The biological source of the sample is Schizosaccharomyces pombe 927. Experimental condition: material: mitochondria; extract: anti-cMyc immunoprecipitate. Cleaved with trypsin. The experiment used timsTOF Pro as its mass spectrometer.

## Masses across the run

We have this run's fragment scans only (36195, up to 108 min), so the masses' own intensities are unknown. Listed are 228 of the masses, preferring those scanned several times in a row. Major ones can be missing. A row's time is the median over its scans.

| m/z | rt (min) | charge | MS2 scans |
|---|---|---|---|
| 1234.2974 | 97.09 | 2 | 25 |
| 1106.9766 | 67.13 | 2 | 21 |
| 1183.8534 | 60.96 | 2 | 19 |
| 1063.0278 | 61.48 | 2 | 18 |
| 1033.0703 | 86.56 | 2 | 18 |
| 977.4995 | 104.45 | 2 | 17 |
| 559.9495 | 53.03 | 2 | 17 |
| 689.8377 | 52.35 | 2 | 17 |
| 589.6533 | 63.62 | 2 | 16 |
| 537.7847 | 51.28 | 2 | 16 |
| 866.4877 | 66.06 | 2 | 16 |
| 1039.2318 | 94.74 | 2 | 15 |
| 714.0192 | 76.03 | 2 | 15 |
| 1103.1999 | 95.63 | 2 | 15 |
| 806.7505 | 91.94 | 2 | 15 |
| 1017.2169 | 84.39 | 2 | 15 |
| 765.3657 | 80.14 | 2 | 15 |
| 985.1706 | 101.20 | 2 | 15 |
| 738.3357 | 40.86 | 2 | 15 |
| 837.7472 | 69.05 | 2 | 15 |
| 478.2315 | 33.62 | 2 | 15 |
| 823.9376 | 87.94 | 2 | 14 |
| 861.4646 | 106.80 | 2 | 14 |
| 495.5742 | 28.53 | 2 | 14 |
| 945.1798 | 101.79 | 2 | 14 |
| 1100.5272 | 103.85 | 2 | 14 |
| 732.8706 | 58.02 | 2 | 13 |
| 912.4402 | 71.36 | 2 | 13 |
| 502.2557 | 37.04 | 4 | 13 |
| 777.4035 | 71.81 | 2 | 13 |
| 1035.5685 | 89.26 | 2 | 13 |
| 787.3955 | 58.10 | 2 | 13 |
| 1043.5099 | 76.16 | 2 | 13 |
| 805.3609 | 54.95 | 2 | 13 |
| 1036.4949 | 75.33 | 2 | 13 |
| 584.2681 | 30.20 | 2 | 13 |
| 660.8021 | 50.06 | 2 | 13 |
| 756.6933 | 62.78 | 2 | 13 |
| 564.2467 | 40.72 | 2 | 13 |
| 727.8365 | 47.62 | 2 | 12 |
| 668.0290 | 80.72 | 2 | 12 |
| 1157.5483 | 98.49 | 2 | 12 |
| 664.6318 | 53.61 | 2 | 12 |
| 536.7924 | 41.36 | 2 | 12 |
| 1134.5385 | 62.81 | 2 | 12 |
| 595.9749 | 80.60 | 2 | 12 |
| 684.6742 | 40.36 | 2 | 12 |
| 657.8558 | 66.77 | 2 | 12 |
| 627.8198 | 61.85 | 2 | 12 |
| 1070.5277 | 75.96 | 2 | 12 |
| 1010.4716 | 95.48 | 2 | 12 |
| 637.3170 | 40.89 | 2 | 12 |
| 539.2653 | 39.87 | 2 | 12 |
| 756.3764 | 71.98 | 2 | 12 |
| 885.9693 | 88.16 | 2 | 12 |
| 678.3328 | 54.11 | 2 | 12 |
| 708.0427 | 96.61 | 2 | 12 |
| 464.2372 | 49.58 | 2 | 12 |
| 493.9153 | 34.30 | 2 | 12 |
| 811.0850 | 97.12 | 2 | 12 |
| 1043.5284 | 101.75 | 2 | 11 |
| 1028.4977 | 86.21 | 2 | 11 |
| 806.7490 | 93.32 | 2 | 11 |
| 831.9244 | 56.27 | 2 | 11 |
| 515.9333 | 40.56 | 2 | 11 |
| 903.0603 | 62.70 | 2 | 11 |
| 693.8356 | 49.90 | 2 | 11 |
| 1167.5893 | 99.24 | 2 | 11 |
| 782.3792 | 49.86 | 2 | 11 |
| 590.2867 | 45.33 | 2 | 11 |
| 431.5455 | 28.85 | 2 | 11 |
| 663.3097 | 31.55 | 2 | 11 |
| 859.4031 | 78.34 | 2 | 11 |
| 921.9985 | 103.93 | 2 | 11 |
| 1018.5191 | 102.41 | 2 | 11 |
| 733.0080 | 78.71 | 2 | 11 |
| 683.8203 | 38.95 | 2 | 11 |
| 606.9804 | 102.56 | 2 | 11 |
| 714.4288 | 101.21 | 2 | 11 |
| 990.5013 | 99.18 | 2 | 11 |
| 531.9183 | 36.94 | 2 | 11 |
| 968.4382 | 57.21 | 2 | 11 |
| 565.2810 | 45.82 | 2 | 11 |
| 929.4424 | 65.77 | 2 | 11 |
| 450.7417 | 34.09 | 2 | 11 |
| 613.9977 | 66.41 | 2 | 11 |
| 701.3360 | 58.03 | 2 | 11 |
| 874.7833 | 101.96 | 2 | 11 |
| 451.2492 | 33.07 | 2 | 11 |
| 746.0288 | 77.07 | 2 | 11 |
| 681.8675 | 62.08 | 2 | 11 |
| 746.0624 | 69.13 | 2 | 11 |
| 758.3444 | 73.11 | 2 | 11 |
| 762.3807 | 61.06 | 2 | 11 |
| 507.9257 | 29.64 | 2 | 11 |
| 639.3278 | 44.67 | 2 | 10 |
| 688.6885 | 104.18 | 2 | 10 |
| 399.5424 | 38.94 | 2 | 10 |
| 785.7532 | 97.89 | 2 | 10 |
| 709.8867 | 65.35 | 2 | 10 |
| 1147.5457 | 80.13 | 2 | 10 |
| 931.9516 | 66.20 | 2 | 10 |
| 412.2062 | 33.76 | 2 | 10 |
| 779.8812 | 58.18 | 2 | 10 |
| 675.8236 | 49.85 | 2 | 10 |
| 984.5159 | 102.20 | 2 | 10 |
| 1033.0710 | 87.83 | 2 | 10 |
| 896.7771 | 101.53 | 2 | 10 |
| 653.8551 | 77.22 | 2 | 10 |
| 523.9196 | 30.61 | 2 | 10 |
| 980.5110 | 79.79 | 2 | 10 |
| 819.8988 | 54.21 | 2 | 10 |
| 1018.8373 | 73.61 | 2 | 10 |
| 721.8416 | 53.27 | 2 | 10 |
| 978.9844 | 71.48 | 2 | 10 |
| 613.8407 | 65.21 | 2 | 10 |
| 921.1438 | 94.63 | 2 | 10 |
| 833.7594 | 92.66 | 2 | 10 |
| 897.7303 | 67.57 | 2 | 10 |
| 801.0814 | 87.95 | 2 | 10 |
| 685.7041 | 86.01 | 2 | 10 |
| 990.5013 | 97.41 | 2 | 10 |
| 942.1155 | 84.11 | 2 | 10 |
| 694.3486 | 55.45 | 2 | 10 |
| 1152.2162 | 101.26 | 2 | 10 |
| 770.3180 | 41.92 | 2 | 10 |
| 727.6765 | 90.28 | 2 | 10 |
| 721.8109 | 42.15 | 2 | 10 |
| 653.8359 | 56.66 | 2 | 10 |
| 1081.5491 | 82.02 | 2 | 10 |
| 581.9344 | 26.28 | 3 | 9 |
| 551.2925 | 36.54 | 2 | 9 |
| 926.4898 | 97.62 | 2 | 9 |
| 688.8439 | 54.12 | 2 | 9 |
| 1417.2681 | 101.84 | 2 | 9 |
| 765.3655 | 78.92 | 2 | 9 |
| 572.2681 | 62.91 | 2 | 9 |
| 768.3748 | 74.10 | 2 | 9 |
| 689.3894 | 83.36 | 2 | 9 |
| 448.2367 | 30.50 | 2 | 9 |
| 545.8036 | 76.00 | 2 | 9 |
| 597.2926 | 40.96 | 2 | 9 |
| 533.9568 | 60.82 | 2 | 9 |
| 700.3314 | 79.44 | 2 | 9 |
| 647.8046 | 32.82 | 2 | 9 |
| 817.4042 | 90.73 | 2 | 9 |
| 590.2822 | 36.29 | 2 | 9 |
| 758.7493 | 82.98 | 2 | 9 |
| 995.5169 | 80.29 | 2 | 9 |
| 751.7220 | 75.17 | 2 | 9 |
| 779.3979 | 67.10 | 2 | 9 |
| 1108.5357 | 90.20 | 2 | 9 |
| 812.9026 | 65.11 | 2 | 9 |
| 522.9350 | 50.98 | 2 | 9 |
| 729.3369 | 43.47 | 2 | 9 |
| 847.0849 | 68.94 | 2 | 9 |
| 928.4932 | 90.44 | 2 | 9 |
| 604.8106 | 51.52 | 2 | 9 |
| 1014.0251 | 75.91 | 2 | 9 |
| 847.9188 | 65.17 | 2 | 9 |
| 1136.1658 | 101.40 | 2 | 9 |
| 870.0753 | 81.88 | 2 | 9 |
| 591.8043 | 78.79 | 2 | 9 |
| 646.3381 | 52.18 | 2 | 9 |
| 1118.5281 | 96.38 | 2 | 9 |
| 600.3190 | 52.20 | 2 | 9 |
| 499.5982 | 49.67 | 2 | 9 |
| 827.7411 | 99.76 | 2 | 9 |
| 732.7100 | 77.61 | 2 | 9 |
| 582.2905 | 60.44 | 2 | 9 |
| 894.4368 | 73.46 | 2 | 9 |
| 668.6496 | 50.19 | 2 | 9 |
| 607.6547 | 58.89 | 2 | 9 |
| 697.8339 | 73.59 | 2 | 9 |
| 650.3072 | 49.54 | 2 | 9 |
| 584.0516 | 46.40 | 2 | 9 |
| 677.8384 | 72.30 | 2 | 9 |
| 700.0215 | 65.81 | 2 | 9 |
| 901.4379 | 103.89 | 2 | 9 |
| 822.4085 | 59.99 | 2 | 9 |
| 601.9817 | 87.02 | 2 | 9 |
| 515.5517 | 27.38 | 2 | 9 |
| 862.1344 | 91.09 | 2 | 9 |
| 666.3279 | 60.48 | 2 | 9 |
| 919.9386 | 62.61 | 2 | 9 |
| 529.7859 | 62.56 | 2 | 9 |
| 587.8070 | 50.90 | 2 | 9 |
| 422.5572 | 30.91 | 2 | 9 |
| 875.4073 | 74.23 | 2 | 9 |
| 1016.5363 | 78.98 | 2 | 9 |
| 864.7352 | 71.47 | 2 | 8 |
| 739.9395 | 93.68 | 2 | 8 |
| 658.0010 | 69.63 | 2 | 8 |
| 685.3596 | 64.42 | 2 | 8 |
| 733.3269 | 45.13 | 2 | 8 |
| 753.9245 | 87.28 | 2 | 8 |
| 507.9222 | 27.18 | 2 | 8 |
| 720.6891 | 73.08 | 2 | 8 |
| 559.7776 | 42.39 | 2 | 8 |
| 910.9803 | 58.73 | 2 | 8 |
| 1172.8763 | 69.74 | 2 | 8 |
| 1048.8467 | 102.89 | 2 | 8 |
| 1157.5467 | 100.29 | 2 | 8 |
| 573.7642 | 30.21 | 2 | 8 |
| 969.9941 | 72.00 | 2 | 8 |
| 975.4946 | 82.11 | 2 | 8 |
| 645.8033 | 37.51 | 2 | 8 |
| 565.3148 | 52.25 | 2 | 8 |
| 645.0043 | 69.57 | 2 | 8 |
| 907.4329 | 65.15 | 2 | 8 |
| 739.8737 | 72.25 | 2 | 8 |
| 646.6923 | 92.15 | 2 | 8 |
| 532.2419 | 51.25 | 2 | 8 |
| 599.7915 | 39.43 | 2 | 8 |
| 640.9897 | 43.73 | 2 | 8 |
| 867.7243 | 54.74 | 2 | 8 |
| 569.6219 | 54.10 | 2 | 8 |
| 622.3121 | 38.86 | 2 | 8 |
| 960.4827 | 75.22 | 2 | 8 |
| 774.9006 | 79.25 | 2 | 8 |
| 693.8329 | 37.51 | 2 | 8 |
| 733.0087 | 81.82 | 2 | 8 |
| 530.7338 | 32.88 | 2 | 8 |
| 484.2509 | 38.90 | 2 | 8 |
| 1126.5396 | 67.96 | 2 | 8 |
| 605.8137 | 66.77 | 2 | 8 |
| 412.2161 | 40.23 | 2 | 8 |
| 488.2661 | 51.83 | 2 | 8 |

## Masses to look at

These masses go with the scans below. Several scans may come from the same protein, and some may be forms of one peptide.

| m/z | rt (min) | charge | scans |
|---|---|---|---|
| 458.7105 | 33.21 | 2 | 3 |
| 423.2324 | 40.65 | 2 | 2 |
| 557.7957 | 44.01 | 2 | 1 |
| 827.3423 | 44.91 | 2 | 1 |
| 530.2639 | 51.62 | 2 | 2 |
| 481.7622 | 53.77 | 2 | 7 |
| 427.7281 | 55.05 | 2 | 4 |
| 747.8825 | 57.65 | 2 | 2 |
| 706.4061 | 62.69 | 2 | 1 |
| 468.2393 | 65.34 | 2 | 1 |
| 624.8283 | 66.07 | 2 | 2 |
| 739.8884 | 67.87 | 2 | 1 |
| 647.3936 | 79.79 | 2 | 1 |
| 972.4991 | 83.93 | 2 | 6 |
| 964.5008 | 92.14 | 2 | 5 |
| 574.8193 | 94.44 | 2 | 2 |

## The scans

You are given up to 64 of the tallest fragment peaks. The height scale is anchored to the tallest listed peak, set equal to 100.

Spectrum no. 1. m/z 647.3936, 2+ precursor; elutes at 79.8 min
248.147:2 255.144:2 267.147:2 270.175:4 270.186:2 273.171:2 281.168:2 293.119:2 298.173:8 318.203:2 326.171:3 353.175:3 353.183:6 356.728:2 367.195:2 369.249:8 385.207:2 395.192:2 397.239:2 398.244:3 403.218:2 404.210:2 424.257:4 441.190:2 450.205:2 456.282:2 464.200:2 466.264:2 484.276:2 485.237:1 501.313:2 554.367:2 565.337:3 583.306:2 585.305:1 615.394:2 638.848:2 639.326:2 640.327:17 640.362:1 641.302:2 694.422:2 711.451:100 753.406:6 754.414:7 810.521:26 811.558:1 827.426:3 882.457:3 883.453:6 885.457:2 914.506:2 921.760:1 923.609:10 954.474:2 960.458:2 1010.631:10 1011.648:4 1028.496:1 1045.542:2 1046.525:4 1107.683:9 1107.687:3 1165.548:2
Match: VSPSIVPLNVIR (99%)
From: Taz1-interacting factor 1 (taf1, O14261)
Assigned peaks:
711.45: y6
810.52: y7
923.61: y8
1010.63: y9
298.17: internal PSI
353.18: b4-H2O
424.26: internal VPLN
1107.69: y10
565.34: b6-H2O
456.28: a5
694.42: y6-NH3
466.26: b5-H2O
501.31: y4
385.21: internal SPSI
484.28: b5

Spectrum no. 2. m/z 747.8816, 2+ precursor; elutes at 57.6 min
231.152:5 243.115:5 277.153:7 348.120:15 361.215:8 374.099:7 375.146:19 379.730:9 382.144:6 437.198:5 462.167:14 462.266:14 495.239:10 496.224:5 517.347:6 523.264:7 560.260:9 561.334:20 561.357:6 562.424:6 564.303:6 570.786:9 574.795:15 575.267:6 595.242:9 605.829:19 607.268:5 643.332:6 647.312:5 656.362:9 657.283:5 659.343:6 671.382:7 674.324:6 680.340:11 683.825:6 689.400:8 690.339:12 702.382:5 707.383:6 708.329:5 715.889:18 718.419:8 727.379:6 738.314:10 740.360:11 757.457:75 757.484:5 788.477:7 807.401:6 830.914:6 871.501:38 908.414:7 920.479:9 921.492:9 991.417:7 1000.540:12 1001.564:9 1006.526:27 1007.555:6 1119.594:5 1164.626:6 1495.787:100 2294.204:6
Match: LYAM[+15.9949]ENPVVTSVR (99%)
From: Ubiquinone biosynthesis monooxygenase COQ6, mitochondrial (coq6, Q9Y7Z9)
Assigned peaks:
757.46: y7
871.50: y8
561.33: y5
348.12: internal AM[+15.9949]E
462.27: y4
462.17: internal AM[+15.9949]EN
1000.54: y9
738.31: b6
361.22: y3
277.15: b2
382.14: internal YAM[+15.9949]

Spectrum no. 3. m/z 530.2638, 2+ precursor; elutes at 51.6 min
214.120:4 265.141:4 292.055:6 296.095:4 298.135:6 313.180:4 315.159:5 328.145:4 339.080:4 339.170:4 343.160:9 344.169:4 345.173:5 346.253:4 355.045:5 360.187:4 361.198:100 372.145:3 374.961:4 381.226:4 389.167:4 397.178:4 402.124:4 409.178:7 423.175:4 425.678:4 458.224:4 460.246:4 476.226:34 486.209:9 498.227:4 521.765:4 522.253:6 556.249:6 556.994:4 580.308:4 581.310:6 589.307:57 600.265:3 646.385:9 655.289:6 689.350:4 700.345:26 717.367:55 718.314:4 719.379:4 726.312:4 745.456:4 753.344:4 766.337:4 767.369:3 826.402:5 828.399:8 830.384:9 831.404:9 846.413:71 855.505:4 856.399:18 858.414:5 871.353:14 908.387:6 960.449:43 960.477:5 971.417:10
Match: VNEQLDWR (99%)
From: Ubiquinone biosynthesis monooxygenase COQ6, mitochondrial (coq6, Q9Y7Z9)
Assigned peaks:
361.20: y2
846.41: y6
589.31: y4
717.37: y5
960.45: y7
476.23: y3
700.35: y5-NH3
343.16: b3
828.40: y6-H2O
344.17: y2-NH3
458.22: y3-H2O
214.12: b2

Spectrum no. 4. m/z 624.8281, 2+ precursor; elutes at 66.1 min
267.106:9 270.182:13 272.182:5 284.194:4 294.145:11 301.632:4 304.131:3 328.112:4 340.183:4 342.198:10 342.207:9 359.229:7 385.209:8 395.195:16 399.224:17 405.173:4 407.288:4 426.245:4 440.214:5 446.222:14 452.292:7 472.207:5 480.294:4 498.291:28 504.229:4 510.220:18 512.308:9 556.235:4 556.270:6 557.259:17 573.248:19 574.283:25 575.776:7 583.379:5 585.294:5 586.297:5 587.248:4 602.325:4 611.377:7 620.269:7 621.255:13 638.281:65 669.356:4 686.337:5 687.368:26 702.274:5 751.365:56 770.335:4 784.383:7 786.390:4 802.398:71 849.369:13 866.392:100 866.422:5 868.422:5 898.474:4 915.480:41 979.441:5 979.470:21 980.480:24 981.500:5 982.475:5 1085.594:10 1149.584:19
Match: VGLLDIQDTM[+15.9949]K (99%)
From: Ubiquinone biosynthesis monooxygenase COQ6, mitochondrial (coq6, Q9Y7Z9)
Assigned peaks:
866.39: y7
802.40: y7-CH4SO
638.28: y5
751.37: y6
915.48: y8-CH4SO
498.29: b5
687.37: y6-CH4SO
574.28: y5-CH4SO
980.48: y8 M+1
979.47: y8
1149.58: y10
510.22: y4
399.22: internal GLLD
395.20: y3
446.22: y4-CH4SO
621.26: y5-NH3
270.18: b3
849.37: y7-NH3
294.15: y2
611.38: b6
620.27: y5-H2O
472.21: internal DIQD
583.38: a6
284.19: internal GLL

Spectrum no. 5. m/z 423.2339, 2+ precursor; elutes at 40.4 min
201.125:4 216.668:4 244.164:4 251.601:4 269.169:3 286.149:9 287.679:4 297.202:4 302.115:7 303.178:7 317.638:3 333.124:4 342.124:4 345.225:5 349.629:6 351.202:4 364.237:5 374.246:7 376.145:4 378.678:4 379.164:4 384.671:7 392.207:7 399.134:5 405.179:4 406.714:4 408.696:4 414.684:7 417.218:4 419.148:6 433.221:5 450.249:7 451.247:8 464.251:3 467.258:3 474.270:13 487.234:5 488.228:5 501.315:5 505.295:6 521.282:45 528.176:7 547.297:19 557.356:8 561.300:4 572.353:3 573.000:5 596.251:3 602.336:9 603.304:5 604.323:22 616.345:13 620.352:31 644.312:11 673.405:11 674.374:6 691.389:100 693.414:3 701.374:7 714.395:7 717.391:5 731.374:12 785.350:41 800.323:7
Match: GPAVAFQR (99%)
From: Ubiquinone biosynthesis monooxygenase COQ6, mitochondrial (coq6, Q9Y7Z9)
Assigned peaks:
691.39: y6
521.28: y4
620.35: y5
286.15: y2-NH3
303.18: y2
450.25: y3
433.22: y3-NH3

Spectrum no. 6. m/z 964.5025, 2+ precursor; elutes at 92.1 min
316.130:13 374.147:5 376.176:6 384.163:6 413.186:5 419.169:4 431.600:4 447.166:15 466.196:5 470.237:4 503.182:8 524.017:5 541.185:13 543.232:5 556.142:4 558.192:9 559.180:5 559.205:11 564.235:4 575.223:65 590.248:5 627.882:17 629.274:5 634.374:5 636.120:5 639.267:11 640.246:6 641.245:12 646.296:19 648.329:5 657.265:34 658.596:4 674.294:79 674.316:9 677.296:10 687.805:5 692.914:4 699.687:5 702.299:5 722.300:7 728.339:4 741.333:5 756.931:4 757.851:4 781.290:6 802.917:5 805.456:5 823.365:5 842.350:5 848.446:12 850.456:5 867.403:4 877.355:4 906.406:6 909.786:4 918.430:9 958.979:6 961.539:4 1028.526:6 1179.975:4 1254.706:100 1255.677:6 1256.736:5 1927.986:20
Match: NSNMQVPPVITEIVSGSR (90%)
From: Ubiquinone biosynthesis monooxygenase COQ6, mitochondrial (coq6, Q9Y7Z9)
Assigned peaks:
1254.71: y12
674.29: b6
575.22: b5
657.27: b6-NH3
1927.99: precursor
646.30: a6
447.17: b4
316.13: b3
848.45: y8
558.19: b5-NH3
374.15: internal NMQ
419.17: a4
961.54: y9

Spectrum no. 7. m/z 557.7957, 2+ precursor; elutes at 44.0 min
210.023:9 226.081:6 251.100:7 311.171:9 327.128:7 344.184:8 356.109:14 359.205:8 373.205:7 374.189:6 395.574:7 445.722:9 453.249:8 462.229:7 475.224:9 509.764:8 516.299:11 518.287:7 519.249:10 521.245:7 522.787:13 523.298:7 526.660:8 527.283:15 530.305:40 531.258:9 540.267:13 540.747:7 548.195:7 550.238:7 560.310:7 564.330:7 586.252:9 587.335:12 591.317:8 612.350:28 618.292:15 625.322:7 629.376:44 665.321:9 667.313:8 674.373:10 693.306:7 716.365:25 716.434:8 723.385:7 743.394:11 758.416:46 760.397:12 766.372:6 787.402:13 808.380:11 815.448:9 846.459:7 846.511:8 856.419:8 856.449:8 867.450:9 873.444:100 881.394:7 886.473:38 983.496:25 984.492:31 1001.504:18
Match: LQDEVNQLR (99%)
From: Taz1-interacting factor 1 (taf1, O14261)
Assigned peaks:
873.44: y7
758.42: y6
629.38: y5
530.31: y4
612.35: y5-NH3
983.50: y8-H2O
1001.50: y8
856.42: y7-NH3

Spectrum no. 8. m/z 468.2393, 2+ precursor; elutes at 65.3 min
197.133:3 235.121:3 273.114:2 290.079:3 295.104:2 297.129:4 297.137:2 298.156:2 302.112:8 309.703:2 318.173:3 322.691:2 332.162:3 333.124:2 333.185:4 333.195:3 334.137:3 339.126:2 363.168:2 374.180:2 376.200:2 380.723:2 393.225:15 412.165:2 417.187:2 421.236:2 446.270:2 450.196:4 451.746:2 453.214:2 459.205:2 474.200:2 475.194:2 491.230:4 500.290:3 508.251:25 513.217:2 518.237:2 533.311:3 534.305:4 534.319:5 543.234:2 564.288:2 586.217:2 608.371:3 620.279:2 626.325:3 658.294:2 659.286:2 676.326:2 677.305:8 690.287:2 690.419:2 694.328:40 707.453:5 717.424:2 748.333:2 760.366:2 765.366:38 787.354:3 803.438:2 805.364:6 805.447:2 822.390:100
Match: IGAWDFAR (99%)
From: Ubiquinone biosynthesis monooxygenase COQ6, mitochondrial (coq6, Q9Y7Z9)
Assigned peaks:
822.39: y7
694.33: y5
765.37: y6
508.25: y4
393.23: y3
302.11: internal WD
677.31: y5-NH3
805.36: y7-NH3
491.23: y4-NH3
334.14: internal DFA
676.33: y5-H2O
374.18: y6-H2O(2+)
748.33: y6-NH3
376.20: y3-NH3

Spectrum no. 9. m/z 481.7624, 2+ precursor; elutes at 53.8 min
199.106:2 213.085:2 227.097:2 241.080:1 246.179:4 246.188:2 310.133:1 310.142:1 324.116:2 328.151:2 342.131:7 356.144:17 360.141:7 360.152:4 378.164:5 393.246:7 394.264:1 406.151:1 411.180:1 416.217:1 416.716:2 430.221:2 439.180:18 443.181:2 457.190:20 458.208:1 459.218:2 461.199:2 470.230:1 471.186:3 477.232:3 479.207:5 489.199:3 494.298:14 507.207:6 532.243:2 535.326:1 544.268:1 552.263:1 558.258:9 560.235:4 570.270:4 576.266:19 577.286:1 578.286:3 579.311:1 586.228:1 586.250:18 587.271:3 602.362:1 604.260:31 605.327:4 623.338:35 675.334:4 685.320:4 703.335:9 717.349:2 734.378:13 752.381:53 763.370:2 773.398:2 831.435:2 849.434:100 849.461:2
Match: LPEETFVK (99%)
From: Ubiquinone biosynthesis monooxygenase COQ6, mitochondrial (coq6, Q9Y7Z9)
Assigned peaks:
849.43: y7
752.38: y6
623.34: y5
604.26: internal PEETF
457.19: internal PEET
356.14: internal PEE
494.30: y4
734.38: y6-H2O
393.25: y3
360.14: internal EET
342.13: internal EET-H2O
507.21: internal EETF
378.16: internal ETF
246.18: y2
360.15: internal ETF-H2O
605.33: y5-H2O
570.27: b5
477.23: internal ETFV
416.72: y7-NH3(2+)
717.35: b6
831.44: y7-H2O
416.22: y7-H2O(2+)
552.26: b5-H2O

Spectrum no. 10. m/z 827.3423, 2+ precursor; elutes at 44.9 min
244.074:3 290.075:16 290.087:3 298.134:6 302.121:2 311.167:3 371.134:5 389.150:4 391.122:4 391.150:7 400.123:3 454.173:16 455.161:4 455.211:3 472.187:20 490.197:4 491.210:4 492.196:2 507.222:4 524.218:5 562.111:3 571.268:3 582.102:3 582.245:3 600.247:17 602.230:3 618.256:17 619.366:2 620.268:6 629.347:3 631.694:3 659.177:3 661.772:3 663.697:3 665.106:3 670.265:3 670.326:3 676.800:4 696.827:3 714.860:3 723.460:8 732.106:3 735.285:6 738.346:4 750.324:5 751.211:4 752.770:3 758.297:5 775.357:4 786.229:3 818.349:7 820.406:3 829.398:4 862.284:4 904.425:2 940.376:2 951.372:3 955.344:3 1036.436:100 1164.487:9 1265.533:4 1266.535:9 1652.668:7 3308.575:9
Match: EC[+57.0215]VTQPGFDSDNER (90%)
From: Taz1-interacting factor 1 (taf1, O14261)
Assigned peaks:
1036.44: y9
472.19: b4-H2O
618.26: b5
600.25: b5-H2O
290.08: b2
1164.49: y10
818.35: precursor-H2O(2+)
620.27: y5
735.29: y6
371.13: b3-H2O
389.15: b3
1265.53: y11
490.20: b4

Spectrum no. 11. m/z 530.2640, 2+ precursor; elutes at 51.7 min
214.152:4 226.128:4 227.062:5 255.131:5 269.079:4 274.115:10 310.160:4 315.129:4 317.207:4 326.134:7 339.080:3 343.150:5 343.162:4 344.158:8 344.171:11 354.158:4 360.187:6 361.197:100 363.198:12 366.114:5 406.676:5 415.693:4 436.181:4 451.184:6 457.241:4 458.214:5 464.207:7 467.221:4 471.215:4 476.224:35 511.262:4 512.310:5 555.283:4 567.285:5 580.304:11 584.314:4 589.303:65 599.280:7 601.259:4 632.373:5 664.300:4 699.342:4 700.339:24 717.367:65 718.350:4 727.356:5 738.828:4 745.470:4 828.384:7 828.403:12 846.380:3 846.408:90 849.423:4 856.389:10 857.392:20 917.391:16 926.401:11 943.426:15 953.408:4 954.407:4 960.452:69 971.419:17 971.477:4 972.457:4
The same precursor as scan 3 and at about the same time. Recurring here: scan 3's b3, y2, y3, y4, y5, y6 and y7.
Match: VNEQLDWR (99%)
From: Ubiquinone biosynthesis monooxygenase COQ6, mitochondrial (coq6, Q9Y7Z9)
Assigned peaks:
361.20: y2
846.41: y6
960.45: y7
589.30: y4
717.37: y5
476.22: y3
700.34: y5-NH3
943.43: y7-NH3
828.40: y6-H2O
344.17: y2-NH3
326.13: b3-NH3
458.21: y3-H2O
567.29: b5-NH3
343.16: b3
584.31: b5
471.22: b4
699.34: b6

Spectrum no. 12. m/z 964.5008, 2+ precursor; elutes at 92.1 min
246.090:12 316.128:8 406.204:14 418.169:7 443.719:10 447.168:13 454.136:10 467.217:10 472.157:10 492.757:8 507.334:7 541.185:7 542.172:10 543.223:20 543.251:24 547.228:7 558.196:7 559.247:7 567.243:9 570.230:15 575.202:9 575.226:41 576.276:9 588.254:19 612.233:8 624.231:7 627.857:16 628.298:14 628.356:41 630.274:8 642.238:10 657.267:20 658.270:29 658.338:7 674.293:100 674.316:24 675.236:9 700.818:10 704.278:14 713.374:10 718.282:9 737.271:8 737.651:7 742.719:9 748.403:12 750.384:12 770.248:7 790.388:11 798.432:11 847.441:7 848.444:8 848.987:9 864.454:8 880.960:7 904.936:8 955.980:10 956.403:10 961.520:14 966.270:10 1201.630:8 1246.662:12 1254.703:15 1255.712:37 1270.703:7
Same precursor as scan 6 and at about the same time. Recurring here: scan 6's b3, b4, b5, b6, y8, y9 and y12.
Match: NSNMQVPPVITEIVSGSR (90%)
From: Ubiquinone biosynthesis monooxygenase COQ6, mitochondrial (coq6, Q9Y7Z9)
Assigned peaks:
674.29: b6
575.23: b5
657.27: b6-NH3
627.86: y12(2+)
1254.70: y12
406.20: y4
961.52: y9
447.17: b4
798.43: y15-NH3(2+)
955.98: precursor-NH3(2+)
316.13: b3
848.44: y8
547.23: a5
558.20: b5-NH3

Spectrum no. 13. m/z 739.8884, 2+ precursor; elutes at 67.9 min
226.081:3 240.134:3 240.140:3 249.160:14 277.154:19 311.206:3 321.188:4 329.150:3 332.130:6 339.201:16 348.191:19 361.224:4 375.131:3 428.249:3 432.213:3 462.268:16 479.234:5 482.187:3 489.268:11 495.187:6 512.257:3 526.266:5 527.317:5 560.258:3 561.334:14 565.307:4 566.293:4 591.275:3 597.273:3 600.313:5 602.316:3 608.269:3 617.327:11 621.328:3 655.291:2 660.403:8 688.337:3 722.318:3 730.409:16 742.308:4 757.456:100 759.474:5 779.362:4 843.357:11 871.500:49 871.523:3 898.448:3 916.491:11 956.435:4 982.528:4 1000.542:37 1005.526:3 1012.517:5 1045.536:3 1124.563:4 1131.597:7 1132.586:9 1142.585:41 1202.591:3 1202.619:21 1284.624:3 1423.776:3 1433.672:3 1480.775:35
Relative to scan 2, this peptide measures about 15.99 Da lighter. Shared peaks include scan 2's b2, y3, y4, y5, y7, y8 and y9. Moved by the same mass: scan 2's b6 to 722.32.
Match: LYAMENPVVTSVR (99%)
From: Ubiquinone biosynthesis monooxygenase COQ6, mitochondrial (coq6, Q9Y7Z9)
Assigned peaks:
757.46: y7
871.50: y8
1000.54: y9
1202.62: y11
277.15: b2
348.19: b3
462.27: y4
561.33: y5
249.16: a2
660.40: y6
332.13: internal AME
495.19: internal YAME
479.23: b4
361.22: y3
982.53: y9-H2O
566.29: y10(2+)
722.32: b6
608.27: b5
375.13: internal MEN

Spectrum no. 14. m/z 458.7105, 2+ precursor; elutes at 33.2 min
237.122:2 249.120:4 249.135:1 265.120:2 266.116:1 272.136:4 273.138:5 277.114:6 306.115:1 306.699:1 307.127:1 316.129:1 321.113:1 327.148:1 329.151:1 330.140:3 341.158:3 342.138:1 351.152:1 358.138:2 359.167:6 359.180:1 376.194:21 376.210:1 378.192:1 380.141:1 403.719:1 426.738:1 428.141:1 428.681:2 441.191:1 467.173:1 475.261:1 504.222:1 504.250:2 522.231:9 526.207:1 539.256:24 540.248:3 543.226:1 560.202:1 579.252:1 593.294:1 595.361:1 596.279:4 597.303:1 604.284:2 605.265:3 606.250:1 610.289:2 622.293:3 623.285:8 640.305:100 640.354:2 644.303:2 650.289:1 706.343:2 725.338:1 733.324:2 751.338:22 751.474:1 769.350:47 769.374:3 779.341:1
Match: FETYSNR (99%)
From: Ubiquinone biosynthesis monooxygenase COQ6, mitochondrial (coq6, Q9Y7Z9)
Assigned peaks:
640.31: y5
769.35: y6
539.26: y4
751.34: y6-H2O
376.19: y3
522.23: y4-NH3
623.29: y5-NH3
359.17: y3-NH3
249.12: a2
272.14: y2-NH3
622.29: y5-H2O
237.12: internal TY-CO
265.12: internal TY

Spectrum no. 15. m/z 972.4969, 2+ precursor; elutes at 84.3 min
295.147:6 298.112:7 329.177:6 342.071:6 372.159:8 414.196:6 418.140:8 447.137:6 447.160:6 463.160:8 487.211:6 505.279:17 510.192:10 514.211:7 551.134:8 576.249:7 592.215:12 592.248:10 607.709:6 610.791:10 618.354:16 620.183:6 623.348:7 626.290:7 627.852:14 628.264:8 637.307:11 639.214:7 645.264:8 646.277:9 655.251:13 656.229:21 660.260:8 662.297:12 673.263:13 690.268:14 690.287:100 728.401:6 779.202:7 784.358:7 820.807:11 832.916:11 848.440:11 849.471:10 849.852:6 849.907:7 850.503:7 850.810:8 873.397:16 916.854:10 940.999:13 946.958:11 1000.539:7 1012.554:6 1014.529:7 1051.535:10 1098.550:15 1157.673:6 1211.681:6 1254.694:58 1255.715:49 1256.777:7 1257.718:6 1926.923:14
Against scan 6, this peptide measures about 15.99 Da heavier. Shared peaks include scan 6's y8 and y12. Shifted by that mass: scan 6's b4 to 463.16, b6 to 690.29.
Match: NSNM[+15.9949]QVPPVITEIVSGSR (90%)
From: Ubiquinone biosynthesis monooxygenase COQ6, mitochondrial (coq6, Q9Y7Z9)
Assigned peaks:
690.29: b6
1254.69: y12
505.28: y5
618.35: y6
627.85: y12(2+)
673.26: b6-NH3
848.44: y8
463.16: b4
298.11: b3-H2O
626.29: b6-CH4SO
1157.67: y11

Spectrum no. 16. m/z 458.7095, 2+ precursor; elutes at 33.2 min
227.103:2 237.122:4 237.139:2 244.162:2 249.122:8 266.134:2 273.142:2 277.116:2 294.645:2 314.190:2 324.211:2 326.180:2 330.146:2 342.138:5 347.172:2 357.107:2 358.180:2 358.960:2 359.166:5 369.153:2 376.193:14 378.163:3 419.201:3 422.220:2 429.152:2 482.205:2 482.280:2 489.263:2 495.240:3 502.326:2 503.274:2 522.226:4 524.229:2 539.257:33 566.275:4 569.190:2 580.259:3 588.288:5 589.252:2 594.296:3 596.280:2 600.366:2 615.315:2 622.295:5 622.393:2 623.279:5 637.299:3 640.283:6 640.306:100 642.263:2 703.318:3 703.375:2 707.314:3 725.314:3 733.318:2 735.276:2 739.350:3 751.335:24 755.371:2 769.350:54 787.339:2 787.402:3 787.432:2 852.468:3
The same precursor as scan 14 and at about the same time. The peaks in common include that scan's y3, y4, y5 and y6.
Match: FETYSNR (95%)
From: Ubiquinone biosynthesis monooxygenase COQ6, mitochondrial (coq6, Q9Y7Z9)
Assigned peaks:
640.31: y5
769.35: y6
539.26: y4
751.34: y6-H2O
376.19: y3
249.12: a2
622.30: y5-H2O
623.28: y5-NH3
359.17: y3-NH3
522.23: y4-NH3
378.16: b3
277.12: b2
358.18: y3-H2O

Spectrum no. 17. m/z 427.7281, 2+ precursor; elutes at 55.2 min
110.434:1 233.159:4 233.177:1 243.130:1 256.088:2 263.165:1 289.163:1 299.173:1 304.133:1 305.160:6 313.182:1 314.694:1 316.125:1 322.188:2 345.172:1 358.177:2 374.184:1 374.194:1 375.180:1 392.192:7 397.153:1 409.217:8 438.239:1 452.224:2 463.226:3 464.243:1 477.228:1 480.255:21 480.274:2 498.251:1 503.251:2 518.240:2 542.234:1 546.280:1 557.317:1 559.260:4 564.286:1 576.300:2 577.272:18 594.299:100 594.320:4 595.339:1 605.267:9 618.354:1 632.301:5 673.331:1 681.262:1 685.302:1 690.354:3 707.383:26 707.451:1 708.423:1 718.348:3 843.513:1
Match: FLNASFR (99%)
From: Ubiquinone biosynthesis monooxygenase COQ6, mitochondrial (coq6, Q9Y7Z9)
Assigned peaks:
594.30: y5
707.38: y6
480.26: y4
577.27: y5-NH3
409.22: y3
392.19: y3-NH3
305.16: y2-NH3
690.35: y6-NH3
463.23: y4-NH3
322.19: y2
358.18: b3-NH3
299.17: internal LNA

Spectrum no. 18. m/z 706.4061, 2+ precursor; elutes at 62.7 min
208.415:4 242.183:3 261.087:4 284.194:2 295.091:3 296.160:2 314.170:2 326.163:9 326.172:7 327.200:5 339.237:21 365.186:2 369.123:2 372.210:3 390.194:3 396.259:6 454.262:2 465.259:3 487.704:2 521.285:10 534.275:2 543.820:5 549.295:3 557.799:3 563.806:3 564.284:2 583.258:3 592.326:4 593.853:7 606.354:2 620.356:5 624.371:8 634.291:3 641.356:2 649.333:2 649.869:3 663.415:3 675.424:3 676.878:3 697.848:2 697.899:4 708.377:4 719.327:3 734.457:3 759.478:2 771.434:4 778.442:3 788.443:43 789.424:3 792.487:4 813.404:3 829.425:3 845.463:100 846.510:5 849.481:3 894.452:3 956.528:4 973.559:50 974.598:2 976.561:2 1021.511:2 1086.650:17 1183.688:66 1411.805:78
Match: IDPLKGPAVAFQR (99%)
From: Ubiquinone biosynthesis monooxygenase COQ6, mitochondrial (coq6, Q9Y7Z9)
Assigned peaks:
845.46: y8
1411.81: precursor
1183.69: y11
973.56: y9
788.44: y7
339.24: internal PLK
1086.65: y10
521.29: y4
624.37: b6
326.17: b3
396.26: internal PLKG
543.82: y10(2+)
620.36: y5
697.90: precursor-NH3(2+)
956.53: y9-NH3
649.87: y12(2+)
606.35: b6-H2O
641.36: y12-NH3(2+)

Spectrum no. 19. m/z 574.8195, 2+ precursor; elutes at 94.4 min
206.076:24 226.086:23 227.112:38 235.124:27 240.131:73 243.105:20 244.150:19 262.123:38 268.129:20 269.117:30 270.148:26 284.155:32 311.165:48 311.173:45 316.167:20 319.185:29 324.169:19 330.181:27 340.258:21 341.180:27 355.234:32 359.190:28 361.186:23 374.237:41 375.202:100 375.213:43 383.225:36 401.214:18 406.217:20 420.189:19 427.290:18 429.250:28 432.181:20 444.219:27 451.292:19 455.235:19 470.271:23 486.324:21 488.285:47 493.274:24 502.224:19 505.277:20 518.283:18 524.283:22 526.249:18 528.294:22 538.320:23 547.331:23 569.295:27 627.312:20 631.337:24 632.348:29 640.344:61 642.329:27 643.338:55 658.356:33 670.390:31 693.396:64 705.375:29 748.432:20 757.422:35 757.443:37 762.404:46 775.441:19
Match: NFILSTVANGI (90%)
From: Ubiquinone biosynthesis monooxygenase COQ6, mitochondrial (coq6, Q9Y7Z9)
Assigned peaks:
375.20: b3
643.34: y7-H2O
488.29: b4
262.12: b2
757.42: b7-H2O
658.36: b6-H2O
470.27: b4-H2O
775.44: b7

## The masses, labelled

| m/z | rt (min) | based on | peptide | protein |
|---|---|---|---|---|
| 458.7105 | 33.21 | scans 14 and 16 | FETYSNR | coq6 |
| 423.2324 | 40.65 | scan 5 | GPAVAFQR | coq6 |
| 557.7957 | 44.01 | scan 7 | LQDEVNQLR | taf1 |
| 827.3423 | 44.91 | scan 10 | EC[+57.0215]VTQPGFDSDNER | taf1 |
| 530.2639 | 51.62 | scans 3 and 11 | VNEQLDWR | coq6 |
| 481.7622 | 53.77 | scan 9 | LPEETFVK | coq6 |
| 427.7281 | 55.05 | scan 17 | FLNASFR | coq6 |
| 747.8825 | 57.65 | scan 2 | LYAM[+15.9949]ENPVVTSVR | coq6 |
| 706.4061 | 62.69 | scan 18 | IDPLKGPAVAFQR | coq6 |
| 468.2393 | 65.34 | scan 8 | IGAWDFAR | coq6 |
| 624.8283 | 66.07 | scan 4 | VGLLDIQDTM[+15.9949]K | coq6 |
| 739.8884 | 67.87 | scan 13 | LYAMENPVVTSVR | coq6 |
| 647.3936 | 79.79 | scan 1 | VSPSIVPLNVIR | taf1 |
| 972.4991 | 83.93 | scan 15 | NSNM[+15.9949]QVPPVITEIVSGSR | coq6 |
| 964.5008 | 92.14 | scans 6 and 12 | NSNMQVPPVITEIVSGSR | coq6 |
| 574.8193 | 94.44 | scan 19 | NFILSTVANGI | coq6 |

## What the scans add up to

- Scans 1, 7 and 10: 3 peptides of Taz1-interacting factor 1 (taf1, O14261). These scans cover residues 529-540, 557-565 and 735-748 of its 926 residues.
- Scans 2, 3, 4, 5, 6, 8, 9, 11, 12, 13, 14, 15, 16, 17, 18 and 19: 11 peptides of Ubiquinone biosynthesis monooxygenase COQ6, mitochondrial (coq6, Q9Y7Z9). These scans cover residues 67-77, 83-89, 104-111, 242-254, 288-302, 322-329, 335-352, 442-454 and 469-479 of its 479 residues.